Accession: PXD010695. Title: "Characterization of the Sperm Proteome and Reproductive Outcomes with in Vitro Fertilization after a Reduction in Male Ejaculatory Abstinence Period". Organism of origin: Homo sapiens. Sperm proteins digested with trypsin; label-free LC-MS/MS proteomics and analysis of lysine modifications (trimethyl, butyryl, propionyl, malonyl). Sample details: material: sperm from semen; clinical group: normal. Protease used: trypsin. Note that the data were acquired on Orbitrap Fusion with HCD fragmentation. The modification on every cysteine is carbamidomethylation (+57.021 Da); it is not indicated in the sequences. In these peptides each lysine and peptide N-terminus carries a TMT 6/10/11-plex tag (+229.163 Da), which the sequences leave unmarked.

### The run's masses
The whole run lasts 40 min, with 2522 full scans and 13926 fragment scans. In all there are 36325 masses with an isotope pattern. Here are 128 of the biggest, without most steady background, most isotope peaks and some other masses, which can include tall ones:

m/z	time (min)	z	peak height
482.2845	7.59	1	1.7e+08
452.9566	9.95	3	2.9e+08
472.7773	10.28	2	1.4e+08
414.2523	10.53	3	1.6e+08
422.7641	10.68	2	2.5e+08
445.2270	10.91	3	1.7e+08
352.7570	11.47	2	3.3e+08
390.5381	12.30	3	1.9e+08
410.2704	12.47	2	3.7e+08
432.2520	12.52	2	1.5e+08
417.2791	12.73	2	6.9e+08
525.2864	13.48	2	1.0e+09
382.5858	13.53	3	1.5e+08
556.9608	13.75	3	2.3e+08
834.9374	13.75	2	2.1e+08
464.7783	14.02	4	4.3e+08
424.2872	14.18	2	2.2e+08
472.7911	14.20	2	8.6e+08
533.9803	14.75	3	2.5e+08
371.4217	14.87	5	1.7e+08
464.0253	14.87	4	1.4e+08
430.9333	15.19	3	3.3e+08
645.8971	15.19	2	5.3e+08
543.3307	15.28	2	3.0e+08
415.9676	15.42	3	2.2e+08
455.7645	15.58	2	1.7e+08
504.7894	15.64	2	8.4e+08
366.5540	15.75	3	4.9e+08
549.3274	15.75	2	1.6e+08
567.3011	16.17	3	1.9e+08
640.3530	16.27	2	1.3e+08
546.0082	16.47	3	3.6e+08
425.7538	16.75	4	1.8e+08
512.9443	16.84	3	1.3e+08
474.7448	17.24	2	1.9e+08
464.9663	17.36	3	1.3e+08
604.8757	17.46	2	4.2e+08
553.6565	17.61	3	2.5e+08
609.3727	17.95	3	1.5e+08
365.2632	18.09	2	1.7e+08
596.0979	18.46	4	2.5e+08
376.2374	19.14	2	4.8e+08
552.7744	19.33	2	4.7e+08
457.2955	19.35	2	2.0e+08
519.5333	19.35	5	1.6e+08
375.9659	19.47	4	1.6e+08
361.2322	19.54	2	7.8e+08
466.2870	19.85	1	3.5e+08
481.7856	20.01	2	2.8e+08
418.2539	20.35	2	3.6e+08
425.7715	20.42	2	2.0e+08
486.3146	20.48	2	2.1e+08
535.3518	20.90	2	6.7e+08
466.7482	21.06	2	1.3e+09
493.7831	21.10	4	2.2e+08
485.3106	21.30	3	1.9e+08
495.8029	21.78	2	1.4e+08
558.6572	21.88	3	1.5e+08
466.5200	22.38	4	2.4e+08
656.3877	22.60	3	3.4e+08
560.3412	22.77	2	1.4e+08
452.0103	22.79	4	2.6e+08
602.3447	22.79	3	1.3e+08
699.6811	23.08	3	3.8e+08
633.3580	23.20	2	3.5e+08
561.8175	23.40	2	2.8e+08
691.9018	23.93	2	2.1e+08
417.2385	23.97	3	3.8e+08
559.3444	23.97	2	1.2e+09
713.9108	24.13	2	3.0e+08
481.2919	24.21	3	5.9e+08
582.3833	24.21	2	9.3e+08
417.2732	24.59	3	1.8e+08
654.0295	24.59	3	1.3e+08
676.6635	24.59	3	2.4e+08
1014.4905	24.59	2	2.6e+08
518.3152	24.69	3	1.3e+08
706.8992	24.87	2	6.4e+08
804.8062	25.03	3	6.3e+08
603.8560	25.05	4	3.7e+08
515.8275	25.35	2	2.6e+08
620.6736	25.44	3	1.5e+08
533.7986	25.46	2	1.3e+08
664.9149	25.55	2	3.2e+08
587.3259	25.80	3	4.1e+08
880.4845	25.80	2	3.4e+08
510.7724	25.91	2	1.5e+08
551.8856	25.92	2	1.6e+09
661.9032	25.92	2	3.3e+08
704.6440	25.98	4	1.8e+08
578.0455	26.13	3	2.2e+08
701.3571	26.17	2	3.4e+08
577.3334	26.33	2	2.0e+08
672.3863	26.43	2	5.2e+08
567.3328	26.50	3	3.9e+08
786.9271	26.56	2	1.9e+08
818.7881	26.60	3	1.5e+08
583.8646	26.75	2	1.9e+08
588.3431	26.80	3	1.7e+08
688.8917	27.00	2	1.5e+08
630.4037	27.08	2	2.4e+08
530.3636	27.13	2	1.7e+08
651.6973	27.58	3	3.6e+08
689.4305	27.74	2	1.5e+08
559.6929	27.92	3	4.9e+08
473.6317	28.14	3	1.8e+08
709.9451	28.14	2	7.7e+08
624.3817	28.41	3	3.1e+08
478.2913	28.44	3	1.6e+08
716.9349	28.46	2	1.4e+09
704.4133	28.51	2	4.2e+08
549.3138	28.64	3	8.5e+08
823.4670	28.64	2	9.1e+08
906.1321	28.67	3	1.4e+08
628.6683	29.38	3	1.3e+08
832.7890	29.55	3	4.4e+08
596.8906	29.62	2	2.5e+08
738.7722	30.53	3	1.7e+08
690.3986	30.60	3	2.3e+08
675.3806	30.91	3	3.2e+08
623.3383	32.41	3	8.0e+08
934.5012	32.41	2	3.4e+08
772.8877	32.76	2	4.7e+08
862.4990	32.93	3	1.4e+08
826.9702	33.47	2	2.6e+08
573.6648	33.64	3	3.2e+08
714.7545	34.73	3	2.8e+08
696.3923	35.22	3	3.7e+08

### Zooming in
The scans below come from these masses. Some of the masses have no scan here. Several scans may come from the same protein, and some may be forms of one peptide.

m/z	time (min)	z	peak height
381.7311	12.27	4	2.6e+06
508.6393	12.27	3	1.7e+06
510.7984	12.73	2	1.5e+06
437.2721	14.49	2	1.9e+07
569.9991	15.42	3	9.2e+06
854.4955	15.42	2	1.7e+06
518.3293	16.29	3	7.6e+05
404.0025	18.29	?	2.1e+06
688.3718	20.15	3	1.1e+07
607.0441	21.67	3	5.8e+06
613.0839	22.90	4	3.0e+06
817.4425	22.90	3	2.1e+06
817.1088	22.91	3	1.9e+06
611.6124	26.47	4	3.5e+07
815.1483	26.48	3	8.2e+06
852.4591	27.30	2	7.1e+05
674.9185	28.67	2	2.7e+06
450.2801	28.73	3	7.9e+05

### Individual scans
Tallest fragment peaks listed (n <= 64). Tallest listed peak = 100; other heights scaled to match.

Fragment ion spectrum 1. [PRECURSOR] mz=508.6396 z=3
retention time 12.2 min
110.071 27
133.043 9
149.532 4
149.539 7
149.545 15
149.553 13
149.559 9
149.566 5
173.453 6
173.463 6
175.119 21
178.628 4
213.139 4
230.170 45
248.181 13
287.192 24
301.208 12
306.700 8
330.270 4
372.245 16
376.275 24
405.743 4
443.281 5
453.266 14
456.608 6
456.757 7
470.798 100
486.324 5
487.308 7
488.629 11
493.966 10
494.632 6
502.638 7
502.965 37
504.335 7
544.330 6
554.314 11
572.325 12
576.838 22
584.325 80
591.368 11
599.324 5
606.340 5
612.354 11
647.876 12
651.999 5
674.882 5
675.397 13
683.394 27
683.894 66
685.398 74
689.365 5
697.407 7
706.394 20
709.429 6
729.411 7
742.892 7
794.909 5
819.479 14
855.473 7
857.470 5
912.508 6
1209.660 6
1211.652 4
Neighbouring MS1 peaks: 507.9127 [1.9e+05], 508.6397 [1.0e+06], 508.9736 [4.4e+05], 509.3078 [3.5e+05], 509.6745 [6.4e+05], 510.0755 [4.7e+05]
Ranking:
1. AAPDITGHKR - 99%
Source protein: Neuroplastin (NPTN, Q9Y639)
Fragment ions: 110.07 (imm. H); 175.12 (y1); 230.17 (tag ion); 301.21 (b1); 372.25 (b2); 405.74 (y5-NH3^2); 470.80 (y6^2); 502.64 (parent-H2O^3); 502.97 (parent-NH3^3); 576.84 (y8^2); 584.33 (b4); 612.35 (y9^2); 675.40 (b9^2); 697.41 (b5); 709.43 (y4-NH3); 855.47 (b7)

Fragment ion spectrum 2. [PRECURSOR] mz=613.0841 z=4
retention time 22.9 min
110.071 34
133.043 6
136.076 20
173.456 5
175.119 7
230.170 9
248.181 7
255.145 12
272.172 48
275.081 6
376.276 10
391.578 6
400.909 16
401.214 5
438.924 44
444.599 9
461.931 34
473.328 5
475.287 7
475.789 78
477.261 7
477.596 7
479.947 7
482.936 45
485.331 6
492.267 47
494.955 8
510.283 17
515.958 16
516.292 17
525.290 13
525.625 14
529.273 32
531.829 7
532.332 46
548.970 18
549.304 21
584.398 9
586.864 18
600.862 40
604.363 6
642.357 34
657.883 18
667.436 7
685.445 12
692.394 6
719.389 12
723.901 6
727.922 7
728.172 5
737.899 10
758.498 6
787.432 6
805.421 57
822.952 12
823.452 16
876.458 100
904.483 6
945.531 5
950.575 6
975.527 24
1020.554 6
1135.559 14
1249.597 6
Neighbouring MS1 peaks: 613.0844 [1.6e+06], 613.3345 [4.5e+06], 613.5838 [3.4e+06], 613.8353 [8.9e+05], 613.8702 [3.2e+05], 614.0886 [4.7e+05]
Ranking:
1. FKTDLHNCVAYIQEPR - 99%
Source protein: Cilia- and flagella-associated protein 57 (CFAP57, Q96MR6)
Fragment ions: 110.07 (imm. H); 133.04 (imm. C(cam)); 136.08 (imm. Y); 175.12 (y1); 230.17 (tag ion); 255.15 (y2-NH3); 272.17 (y2); 275.08 (NC internal); 400.91 (b6^3); 401.21 (y3); 438.92 (b7^3); 475.79 (b4^2); 492.27 (b8^3); 525.29 (b9^3); 525.63 (b9^3 isotope); 529.27 (y4); 532.33 (b5^2); 548.97 (b10^3); 549.30 (b10^3 isotope); 600.86 (b6^2); 642.36 (y5); 657.88 (b7^2); 737.90 (b8^2); 787.43 (b9^2); 805.42 (y6); 822.95 (b10^2); 823.45 (b10^2 isotope); 876.46 (y7); 904.48 (b11^2); 950.58 (b4); 975.53 (y8); 1135.56 (y9); 1249.60 (y10)

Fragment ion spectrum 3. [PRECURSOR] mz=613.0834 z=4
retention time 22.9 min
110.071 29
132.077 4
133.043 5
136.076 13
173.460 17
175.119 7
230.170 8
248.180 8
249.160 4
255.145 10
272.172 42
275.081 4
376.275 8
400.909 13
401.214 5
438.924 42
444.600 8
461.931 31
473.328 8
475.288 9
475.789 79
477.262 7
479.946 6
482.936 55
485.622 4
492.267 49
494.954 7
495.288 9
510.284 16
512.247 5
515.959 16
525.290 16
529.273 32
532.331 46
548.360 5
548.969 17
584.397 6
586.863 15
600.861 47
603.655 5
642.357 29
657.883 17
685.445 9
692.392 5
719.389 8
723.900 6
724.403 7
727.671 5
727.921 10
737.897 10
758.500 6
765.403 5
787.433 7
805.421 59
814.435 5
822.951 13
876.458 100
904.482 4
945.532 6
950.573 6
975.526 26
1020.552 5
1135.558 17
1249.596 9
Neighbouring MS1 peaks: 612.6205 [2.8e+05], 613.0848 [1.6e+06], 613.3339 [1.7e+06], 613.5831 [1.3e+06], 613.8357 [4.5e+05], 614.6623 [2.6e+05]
The same precursor as scan 2 and at about the same time. Recurring here: that scan's y3, y4, y5, y6, y7, y8, y9 and y10.
Ranking:
1. FKTDLHNCVAYIQEPR - 99%
Source protein: Cilia- and flagella-associated protein 57 (CFAP57, Q96MR6)
Fragment ions: 110.07 (imm. H); 133.04 (imm. C(cam)); 136.08 (imm. Y); 175.12 (y1); 230.17 (tag ion); 255.15 (y2-NH3); 272.17 (y2); 275.08 (NC internal); 400.91 (b6^3); 401.21 (y3); 438.92 (b7^3); 475.79 (b4^2); 492.27 (b8^3); 512.25 (y4-NH3); 525.29 (b9^3); 529.27 (y4); 532.33 (b5^2); 548.97 (b10^3); 600.86 (b6^2); 642.36 (y5); 657.88 (b7^2); 737.90 (b8^2); 787.43 (b9^2); 805.42 (y6); 814.44 (b10-NH3^2); 822.95 (b10^2); 876.46 (y7); 904.48 (b11^2); 950.57 (b4); 975.53 (y8); 1135.56 (y9); 1249.60 (y10)

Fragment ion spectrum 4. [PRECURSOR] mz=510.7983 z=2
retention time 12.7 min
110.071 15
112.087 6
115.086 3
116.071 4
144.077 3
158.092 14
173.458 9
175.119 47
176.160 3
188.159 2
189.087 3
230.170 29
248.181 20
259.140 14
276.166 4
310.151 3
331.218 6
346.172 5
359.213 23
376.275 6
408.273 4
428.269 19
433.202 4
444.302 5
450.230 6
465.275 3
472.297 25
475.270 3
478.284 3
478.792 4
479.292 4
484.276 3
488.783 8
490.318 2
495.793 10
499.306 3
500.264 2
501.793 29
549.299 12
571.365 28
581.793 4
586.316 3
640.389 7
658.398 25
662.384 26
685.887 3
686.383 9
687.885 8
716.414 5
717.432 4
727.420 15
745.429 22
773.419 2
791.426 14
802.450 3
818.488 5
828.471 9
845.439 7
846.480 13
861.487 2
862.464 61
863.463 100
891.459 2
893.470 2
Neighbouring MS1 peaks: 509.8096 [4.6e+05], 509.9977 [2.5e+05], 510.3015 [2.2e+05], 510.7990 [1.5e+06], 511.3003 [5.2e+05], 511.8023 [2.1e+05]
Ranking:
1. EIVSSTR - 99%
Source protein: Early endosome antigen 1 (EEA1, Q15075)
Fragment ions: 112.09 (imm. R-NH3); 158.09 (y1-NH3); 175.12 (y1); 189.09 (ST internal); 230.17 (tag ion); 259.14 (y2-NH3); 276.17 (y2); 331.22 (a1); 346.17 (y3-NH3); 359.21 (b1); 433.20 (y4-NH3); 444.30 (a2); 450.23 (y4); 472.30 (b2); 501.79 (parent-H2O^2); 549.30 (y5); 571.37 (b3); 640.39 (b4-H2O); 658.40 (b4); 662.38 (y6); 717.43 (a5); 727.42 (b5-H2O); 745.43 (b5); 828.47 (b6-H2O); 846.48 (b6)

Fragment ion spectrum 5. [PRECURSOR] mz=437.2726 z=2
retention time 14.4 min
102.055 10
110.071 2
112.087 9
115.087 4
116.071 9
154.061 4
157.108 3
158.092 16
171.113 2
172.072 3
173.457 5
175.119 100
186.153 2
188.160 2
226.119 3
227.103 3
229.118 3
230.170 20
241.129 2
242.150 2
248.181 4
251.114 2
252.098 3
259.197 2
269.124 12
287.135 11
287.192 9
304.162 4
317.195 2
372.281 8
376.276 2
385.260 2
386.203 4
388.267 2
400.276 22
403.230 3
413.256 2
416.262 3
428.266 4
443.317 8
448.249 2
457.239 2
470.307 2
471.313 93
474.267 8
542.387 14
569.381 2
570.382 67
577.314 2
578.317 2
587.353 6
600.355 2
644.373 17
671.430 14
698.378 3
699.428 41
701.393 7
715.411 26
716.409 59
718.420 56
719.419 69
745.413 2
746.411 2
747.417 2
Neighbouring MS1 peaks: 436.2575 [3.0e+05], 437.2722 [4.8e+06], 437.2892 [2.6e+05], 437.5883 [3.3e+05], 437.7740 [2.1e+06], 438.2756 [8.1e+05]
Ranking: unidentified

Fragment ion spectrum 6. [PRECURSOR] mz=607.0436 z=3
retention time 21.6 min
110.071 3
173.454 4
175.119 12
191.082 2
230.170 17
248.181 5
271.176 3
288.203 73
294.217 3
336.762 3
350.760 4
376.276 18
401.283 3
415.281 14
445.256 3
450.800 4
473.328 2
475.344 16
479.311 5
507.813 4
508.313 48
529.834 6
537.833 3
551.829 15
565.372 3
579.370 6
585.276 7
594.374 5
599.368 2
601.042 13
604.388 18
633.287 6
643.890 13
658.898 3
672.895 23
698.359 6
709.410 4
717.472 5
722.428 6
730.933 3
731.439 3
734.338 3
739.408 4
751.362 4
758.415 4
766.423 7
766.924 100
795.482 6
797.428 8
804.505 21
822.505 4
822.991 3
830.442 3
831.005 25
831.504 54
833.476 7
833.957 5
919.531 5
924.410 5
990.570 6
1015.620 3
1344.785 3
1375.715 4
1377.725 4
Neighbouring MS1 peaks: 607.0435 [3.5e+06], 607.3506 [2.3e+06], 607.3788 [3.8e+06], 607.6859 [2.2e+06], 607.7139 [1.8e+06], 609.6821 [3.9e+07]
Ranking:
1. KLEADSLEVK - 99%
Source protein: Early endosome antigen 1 (EEA1, Q15075)
Fragment ions: 230.17 (tag ion); 294.22 (b1^2); 350.76 (b2^2); 376.28 (y1); 415.28 (b3^2); 450.80 (b4^2); 475.34 (y2); 508.31 (b5^2); 551.83 (b6^2); 599.37 (b7-H2O^2); 601.04 (parent-H2O^3); 604.39 (y3); 672.90 (b8^2); 717.47 (y4); 722.43 (b9^2); 804.51 (y5); 919.53 (y6); 990.57 (y7); 1015.62 (b5); 1344.79 (b8)

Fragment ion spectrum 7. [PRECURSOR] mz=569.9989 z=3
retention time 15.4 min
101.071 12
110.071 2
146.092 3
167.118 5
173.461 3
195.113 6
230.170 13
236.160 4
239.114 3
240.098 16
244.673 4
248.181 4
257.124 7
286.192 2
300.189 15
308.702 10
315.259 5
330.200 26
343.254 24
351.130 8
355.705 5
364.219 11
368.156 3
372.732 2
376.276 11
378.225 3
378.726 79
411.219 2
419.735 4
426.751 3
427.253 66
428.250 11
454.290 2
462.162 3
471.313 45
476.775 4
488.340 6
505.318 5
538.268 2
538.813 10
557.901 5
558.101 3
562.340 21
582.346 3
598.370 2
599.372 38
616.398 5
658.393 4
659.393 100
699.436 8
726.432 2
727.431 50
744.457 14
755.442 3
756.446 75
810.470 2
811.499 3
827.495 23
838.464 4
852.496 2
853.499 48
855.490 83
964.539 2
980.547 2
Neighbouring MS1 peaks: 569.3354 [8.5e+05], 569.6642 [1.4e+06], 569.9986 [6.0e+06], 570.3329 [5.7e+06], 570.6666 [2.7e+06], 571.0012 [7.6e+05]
Ranking:
1. IQQQQPPPGEK - 99%
Source protein: Valine--tRNA ligase (VARS1, P26640)
Fragment ions: 101.07 (imm. Q); 167.12 (PP-CO internal); 195.11 (PP internal); 230.17 (tag ion); 257.12 (QQ internal); 315.26 (a1); 330.20 (y4^2); 343.25 (b1); 376.28 (y1); 378.73 (y5^2); 427.25 (y6^2); 454.29 (b2-NH3); 471.31 (b2); 505.32 (y2); 562.34 (y3); 582.35 (b3-NH3); 599.37 (b3); 659.39 (y4); 699.44 (a4); 727.43 (b4); 756.45 (y5); 827.50 (a5); 838.46 (b5-NH3); 853.50 (y6); 855.49 (b5); 964.54 (y7-NH3)

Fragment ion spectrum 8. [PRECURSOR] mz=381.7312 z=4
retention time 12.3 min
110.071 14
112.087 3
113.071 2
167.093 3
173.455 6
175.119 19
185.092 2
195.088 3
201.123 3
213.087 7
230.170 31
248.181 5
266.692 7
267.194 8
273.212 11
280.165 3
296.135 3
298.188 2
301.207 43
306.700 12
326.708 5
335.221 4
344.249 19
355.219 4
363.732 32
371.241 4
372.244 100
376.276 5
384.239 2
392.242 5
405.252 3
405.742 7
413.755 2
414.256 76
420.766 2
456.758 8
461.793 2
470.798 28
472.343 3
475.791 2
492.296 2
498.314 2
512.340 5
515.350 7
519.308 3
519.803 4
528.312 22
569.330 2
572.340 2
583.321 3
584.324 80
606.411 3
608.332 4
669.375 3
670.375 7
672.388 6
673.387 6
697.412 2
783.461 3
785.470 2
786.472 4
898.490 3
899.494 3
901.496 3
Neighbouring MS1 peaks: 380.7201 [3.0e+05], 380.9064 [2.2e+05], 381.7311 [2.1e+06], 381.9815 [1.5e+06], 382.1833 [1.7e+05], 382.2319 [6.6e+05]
Same neutral mass as scan 1, in a different charge state and at about the same time. Shared peaks include that scan's b1, b2, b4, b5, y1 and y6^2.
Ranking:
1. AAPDITGHKR - 99%
Source protein: Neuroplastin (NPTN, Q9Y639)
Fragment ions: 110.07 (imm. H); 112.09 (imm. R-NH3); 167.09 (GH-CO internal); 175.12 (y1); 185.09 (PD-CO internal); 195.09 (GH internal); 213.09 (PD internal); 230.17 (tag ion); 266.69 (y2^2); 273.21 (a1); 296.14 (TGH internal); 301.21 (b1); 326.71 (y3-NH3^2); 335.22 (y3^2); 344.25 (a2); 355.22 (y4-NH3^2); 363.73 (y4^2); 372.24 (b2); 405.25 (y5-H2O^2); 405.74 (y5-NH3^2); 414.26 (y5^2); 461.79 (y6-H2O^2); 470.80 (y6^2); 515.35 (y2-NH3); 519.31 (y7-H2O^2); 519.80 (y7-NH3^2); 528.31 (y7^2); 584.32 (b4); 697.41 (b5)

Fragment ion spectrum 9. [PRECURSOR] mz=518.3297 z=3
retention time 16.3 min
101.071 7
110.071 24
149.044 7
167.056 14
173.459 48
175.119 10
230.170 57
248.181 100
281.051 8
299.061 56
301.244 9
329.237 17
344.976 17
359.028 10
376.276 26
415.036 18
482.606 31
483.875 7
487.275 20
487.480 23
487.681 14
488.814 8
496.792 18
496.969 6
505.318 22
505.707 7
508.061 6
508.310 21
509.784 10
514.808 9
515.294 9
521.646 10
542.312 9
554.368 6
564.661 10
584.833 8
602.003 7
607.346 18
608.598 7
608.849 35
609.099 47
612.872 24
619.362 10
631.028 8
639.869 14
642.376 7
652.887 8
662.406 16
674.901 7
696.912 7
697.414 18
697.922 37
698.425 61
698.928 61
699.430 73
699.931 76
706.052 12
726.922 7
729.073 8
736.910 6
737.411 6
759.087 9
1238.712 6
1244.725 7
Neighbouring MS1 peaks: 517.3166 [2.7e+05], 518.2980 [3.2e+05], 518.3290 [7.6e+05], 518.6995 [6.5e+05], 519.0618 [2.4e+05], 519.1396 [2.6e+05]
Ranking: no confident match

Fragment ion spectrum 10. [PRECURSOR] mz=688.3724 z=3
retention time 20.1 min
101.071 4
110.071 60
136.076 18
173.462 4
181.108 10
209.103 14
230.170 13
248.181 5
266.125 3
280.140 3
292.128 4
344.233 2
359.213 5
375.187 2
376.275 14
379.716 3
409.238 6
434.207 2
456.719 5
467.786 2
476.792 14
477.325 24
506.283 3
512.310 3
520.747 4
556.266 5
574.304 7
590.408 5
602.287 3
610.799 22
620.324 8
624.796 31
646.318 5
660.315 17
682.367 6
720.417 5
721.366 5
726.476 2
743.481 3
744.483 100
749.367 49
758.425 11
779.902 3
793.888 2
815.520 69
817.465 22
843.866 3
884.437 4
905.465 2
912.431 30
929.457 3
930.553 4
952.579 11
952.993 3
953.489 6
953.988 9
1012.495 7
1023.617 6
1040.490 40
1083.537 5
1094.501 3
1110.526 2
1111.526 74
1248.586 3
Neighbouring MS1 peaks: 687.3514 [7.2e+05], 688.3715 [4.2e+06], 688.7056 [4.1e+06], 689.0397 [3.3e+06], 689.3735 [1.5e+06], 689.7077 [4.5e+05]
Ranking:
1. EFNEYQAHAGPITK - 99%
Source protein: Cilia- and flagella-associated protein 57 (CFAP57, Q96MR6)
Fragment ions: 101.07 (imm. Q); 110.07 (imm. H); 136.08 (imm. Y); 181.11 (AH-CO internal); 209.10 (AH internal); 230.17 (tag ion); 266.13 (HAG internal); 280.14 (AHA internal); 292.13 (YQ internal); 344.23 (y4^2); 359.21 (b1); 376.28 (y1); 467.79 (y7-H2O^2); 476.79 (y7^2); 477.33 (y2); 506.28 (b2); 512.31 (y8^2); 590.41 (y3); 620.32 (b3); 624.80 (b8^2); 660.32 (b9^2); 682.37 (parent-H2O^3); 726.48 (y5-H2O); 744.48 (y5); 749.37 (b4); 793.89 (b12^2); 815.52 (y6); 884.44 (a5); 912.43 (b5); 952.58 (y7); 1012.50 (a6); 1023.62 (y8); 1040.49 (b6); 1083.54 (a7); 1094.50 (b7-NH3); 1111.53 (b7); 1248.59 (b8)
Probably co-isolated: AASDIAM(+15.99)TELPPTHPIR/3 at m/z 689.04, with 574.30 (b4); 720.42 (y6); 758.43 (b6); 817.47 (y7); 905.47 (b7); 930.55 (y8)

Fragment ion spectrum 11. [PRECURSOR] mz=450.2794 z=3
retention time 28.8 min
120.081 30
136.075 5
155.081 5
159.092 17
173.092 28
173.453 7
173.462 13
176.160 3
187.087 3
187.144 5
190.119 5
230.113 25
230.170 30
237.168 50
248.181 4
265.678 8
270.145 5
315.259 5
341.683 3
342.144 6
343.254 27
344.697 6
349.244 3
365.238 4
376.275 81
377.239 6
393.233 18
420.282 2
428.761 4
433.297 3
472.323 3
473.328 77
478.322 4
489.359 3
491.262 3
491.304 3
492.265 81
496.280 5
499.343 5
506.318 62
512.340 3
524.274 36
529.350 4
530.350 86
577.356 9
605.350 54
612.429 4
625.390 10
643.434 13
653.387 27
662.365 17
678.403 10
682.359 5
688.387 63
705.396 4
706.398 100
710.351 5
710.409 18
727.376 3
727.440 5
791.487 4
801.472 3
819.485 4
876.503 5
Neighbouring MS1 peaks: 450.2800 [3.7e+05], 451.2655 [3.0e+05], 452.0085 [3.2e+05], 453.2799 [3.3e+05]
Ranking:
1. FDITIGPK - 99%
Source protein: AP-3 complex subunit mu-1 (AP3M1, Q9Y2T2)
Fragment ions: 120.08 (imm. F); 155.08 (GP internal); 230.17 (tag ion); 237.17 (y2^2); 265.68 (y3^2); 349.24 (a1); 376.28 (y1); 377.24 (b1); 420.28 (y6-H2O^2); 473.33 (y2); 492.27 (b2); 512.34 (y3-H2O); 530.35 (y3); 577.36 (a3); 605.35 (b3); 643.43 (y4); 678.40 (a4); 688.39 (b4-H2O); 706.40 (b4); 791.49 (a5); 801.47 (b5-H2O); 819.49 (b5); 876.50 (b6)

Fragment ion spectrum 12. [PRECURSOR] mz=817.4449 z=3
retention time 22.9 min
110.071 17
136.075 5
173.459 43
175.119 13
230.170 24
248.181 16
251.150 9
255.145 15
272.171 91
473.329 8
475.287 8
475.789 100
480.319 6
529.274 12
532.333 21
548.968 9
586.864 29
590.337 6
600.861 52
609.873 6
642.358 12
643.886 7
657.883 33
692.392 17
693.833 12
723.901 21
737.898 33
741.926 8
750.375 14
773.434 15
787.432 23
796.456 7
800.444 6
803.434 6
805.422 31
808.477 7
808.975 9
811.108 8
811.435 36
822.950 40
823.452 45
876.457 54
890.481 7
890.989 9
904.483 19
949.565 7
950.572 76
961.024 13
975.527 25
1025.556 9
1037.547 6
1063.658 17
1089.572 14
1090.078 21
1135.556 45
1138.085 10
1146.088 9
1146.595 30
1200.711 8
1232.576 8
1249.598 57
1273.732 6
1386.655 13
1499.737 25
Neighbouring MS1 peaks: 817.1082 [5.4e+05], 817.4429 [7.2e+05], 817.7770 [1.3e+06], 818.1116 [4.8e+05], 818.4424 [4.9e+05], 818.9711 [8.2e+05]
Ranking:
1. FKTDLHNCVAYIQEPR selected as M+1 - 99%
Source protein: Cilia- and flagella-associated protein 57 (CFAP57, Q96MR6)
Fragment ions: 110.07 (imm. H); 136.08 (imm. Y); 175.12 (y1); 230.17 (tag ion); 251.15 (LH internal); 255.15 (y2-NH3); 272.17 (y2); 475.79 (b4^2); 529.27 (y4); 532.33 (b5^2); 600.86 (b6^2); 642.36 (y5); 657.88 (b7^2); 693.83 (y11^2); 737.90 (b8^2); 750.38 (y12^2); 787.43 (b9^2); 805.42 (y6); 811.11 (parent-H2O^3); 811.44 (parent-NH3^3); 822.95 (b10^2); 823.45 (b10^2 isotope); 876.46 (y7); 904.48 (b11^2); 950.57 (b4); 961.02 (b12^2); 975.53 (y8); 1063.66 (b5); 1089.57 (b14^2); 1090.08 (b14^2 isotope); 1135.56 (y9); 1200.71 (b6); 1232.58 (y10-NH3); 1249.60 (y10); 1386.66 (y11); 1499.74 (y12)

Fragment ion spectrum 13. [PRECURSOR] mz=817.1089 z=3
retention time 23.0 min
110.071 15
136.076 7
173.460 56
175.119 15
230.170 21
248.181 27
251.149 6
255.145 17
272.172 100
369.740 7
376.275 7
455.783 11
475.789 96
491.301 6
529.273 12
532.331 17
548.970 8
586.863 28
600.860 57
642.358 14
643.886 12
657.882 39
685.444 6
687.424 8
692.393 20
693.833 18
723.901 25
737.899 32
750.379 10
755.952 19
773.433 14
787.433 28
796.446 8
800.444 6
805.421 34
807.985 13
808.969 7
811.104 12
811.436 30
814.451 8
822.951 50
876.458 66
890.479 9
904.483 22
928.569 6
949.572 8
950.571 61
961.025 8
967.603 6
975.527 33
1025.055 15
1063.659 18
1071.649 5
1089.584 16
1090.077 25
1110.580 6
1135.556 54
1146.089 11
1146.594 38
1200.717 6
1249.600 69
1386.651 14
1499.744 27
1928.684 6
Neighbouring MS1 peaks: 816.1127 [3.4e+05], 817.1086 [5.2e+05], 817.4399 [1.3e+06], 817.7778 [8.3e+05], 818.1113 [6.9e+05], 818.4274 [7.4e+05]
Same neutral mass as scan 3, in a different charge state and at about the same time. Shared peaks include scan 3's y2, y4, y5, y6, y7, y8, y9 and y10.
Ranking:
1. FKTDLHNCVAYIQEPR - 99%
Source protein: Cilia- and flagella-associated protein 57 (CFAP57, Q96MR6)
Fragment ions: 110.07 (imm. H); 136.08 (imm. Y); 175.12 (y1); 230.17 (tag ion); 251.15 (LH internal); 255.15 (y2-NH3); 272.17 (y2); 475.79 (b4^2); 529.27 (y4); 532.33 (b5^2); 600.86 (b6^2); 642.36 (y5); 657.88 (b7^2); 687.42 (KTDL internal); 693.83 (y11^2); 737.90 (b8^2); 750.38 (y12^2); 787.43 (b9^2); 805.42 (y6); 811.10 (parent-H2O^3); 811.44 (parent-NH3^3); 822.95 (b10^2); 876.46 (y7); 904.48 (b11^2); 950.57 (b4); 961.03 (b12^2); 975.53 (y8); 1025.06 (b13^2); 1063.66 (b5); 1089.58 (b14^2); 1090.08 (b14^2 isotope); 1135.56 (y9); 1200.72 (b6); 1249.60 (y10); 1386.65 (y11); 1499.74 (y12)

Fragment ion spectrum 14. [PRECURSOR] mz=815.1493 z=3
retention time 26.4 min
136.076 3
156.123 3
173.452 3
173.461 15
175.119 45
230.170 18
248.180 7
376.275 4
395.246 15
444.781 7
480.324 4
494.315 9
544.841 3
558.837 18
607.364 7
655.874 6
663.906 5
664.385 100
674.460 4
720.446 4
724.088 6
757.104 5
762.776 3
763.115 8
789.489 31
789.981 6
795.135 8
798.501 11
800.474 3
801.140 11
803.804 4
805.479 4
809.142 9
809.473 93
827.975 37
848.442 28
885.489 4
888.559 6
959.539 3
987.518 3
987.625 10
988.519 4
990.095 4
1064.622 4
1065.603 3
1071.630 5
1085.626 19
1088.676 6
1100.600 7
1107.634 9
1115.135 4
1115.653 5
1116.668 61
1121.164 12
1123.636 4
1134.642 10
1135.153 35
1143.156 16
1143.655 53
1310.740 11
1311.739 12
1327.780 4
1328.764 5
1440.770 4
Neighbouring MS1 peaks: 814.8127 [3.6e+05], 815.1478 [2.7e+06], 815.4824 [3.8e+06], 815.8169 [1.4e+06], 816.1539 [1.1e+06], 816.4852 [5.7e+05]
Ranking:
1. SKDVVEPLLRPQWYVR - 99%
Source protein: Valine--tRNA ligase (VARS1, P26640)
Fragment ions: 136.08 (imm. Y); 175.12 (y1); 230.17 (tag ion); 395.25 (b3^2); 444.78 (b4^2); 494.32 (b5^2); 558.84 (b6^2); 607.36 (b7^2); 655.87 (y10-NH3^2); 663.91 (b8^2); 664.39 (y10^2); 674.46 (b2); 720.45 (b9^2); 789.49 (b3); 789.98 (b10-NH3^2); 798.50 (b10^2); 809.14 (parent-H2O^3); 809.47 (parent-NH3^3); 827.98 (y13^2); 848.44 (y6); 885.49 (y14^2); 888.56 (b4); 987.52 (y7-NH3); 987.63 (b5); 988.52 (y7-NH3 isotope); 1085.63 (b14^2); 1088.68 (a6); 1100.60 (y8-NH3); 1116.67 (b6); 1135.15 (b15^2); 1310.74 (y10-NH3); 1311.74 (y10-NH3 isotope)

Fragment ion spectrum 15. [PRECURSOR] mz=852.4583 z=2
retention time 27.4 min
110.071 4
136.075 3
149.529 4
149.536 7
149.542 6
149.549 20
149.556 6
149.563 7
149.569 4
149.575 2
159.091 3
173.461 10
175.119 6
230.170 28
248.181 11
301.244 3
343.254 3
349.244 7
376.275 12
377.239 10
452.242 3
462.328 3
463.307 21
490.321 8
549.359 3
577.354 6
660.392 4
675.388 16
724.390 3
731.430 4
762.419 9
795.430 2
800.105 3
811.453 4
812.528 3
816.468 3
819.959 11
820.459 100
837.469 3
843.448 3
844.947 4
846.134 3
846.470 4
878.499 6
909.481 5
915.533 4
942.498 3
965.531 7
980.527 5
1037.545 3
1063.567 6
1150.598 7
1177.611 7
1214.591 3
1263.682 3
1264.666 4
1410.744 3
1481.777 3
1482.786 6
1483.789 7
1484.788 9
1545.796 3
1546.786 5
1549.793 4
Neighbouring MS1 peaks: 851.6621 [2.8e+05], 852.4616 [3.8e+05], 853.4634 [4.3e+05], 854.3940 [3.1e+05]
Ranking:
1. FISM(+15.99)AFSPDSK - 99%
Source protein: Cilia- and flagella-associated protein 57 (CFAP57, Q96MR6)
Fragment ions: 230.17 (tag ion); 349.24 (a1); 376.28 (y1); 377.24 (b1); 462.33 (a2); 463.31 (y2); 490.32 (b2); 549.36 (a3); 577.35 (b3); 660.39 (b4-CH4SO); 675.39 (y4); 724.39 (b4); 731.43 (b5-CH4SO); 762.42 (y5); 795.43 (b5); 820.46 (parent-CH4SO^2); 843.45 (parent-H2O^2); 878.50 (b6-CH4SO); 909.48 (y6); 942.50 (b6); 965.53 (b7-CH4SO); 980.53 (y7); 1063.57 (y8-CH4SO); 1150.60 (y9-CH4SO); 1177.61 (b9-CH4SO); 1214.59 (y9); 1263.68 (y10-CH4SO)

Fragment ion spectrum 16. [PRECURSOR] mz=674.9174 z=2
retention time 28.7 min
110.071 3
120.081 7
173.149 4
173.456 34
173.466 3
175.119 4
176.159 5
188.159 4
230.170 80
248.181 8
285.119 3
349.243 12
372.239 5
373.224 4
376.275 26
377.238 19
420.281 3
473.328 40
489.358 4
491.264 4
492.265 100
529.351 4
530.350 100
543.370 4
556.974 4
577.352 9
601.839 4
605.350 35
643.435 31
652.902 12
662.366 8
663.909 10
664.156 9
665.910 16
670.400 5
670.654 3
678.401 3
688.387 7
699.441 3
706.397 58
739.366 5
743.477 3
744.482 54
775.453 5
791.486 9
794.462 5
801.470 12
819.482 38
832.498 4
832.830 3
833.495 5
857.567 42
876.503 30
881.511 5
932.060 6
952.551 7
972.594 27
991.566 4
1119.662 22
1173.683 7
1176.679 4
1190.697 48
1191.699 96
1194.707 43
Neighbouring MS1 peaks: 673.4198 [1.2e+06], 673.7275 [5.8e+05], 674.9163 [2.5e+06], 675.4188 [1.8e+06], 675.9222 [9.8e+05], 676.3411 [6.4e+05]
Same neutral mass as scan 11, in a different charge state and at about the same time. Shared peaks include that scan's b3, b4, b5, b6, y1, y2, y3 and y4.
Ranking:
1. FDITIGPK - 99%
Source protein: AP-3 complex subunit mu-1 (AP3M1, Q9Y2T2)
Fragment ions: 120.08 (imm. F); 230.17 (tag ion); 349.24 (a1); 376.28 (y1); 377.24 (b1); 420.28 (y6-H2O^2); 473.33 (y2); 492.27 (b2); 530.35 (y3); 577.35 (a3); 605.35 (b3); 643.44 (y4); 665.91 (parent-H2O^2); 678.40 (a4); 688.39 (b4-H2O); 706.40 (b4); 744.48 (y5); 791.49 (a5); 801.47 (b5-H2O); 819.48 (b5); 857.57 (y6); 876.50 (b6); 972.59 (y7)

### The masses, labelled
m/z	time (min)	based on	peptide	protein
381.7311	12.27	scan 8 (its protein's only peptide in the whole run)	AAPDITGHKR	NPTN (rests on one peptide)
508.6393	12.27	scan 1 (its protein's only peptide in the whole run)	AAPDITGHKR	NPTN (rests on one peptide)
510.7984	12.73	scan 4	EIVSSTR	EEA1
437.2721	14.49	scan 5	unlabelled	-
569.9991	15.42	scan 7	IQQQQPPPGEK	VARS1
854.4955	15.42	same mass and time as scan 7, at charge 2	IQQQQPPPGEK	VARS1
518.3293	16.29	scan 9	unlabelled	-
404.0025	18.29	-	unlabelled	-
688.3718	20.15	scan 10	EFNEYQAHAGPITK	CFAP57
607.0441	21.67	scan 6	KLEADSLEVK	EEA1
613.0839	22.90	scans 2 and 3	FKTDLHNCVAYIQEPR	CFAP57
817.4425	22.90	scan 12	FKTDLHNCVAYIQEPR selected as M+1	CFAP57
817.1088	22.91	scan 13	FKTDLHNCVAYIQEPR	CFAP57
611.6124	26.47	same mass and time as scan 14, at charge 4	SKDVVEPLLRPQWYVR	VARS1
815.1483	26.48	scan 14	SKDVVEPLLRPQWYVR	VARS1
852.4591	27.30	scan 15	FISM(+15.99)AFSPDSK	CFAP57
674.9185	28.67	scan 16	FDITIGPK	AP3M1
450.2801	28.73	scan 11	FDITIGPK	AP3M1

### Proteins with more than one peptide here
- Scans 2, 3, 10, 12, 13 and 15: 3 peptides of Cilia- and flagella-associated protein 57 (CFAP57, Q96MR6). These scans cover residues 110-120, 630-643 and 1053-1068 of its 1250 residues.
- Scans 4 and 6: 2 peptides of Early endosome antigen 1 (EEA1, Q15075). These scans cover residues 734-743 and 779-785 of its 1411 residues.
- Scans 7 and 14: 2 peptides of Valine--tRNA ligase (VARS1, P26640). These scans cover residues 253-263 and 666-681 of its 1264 residues.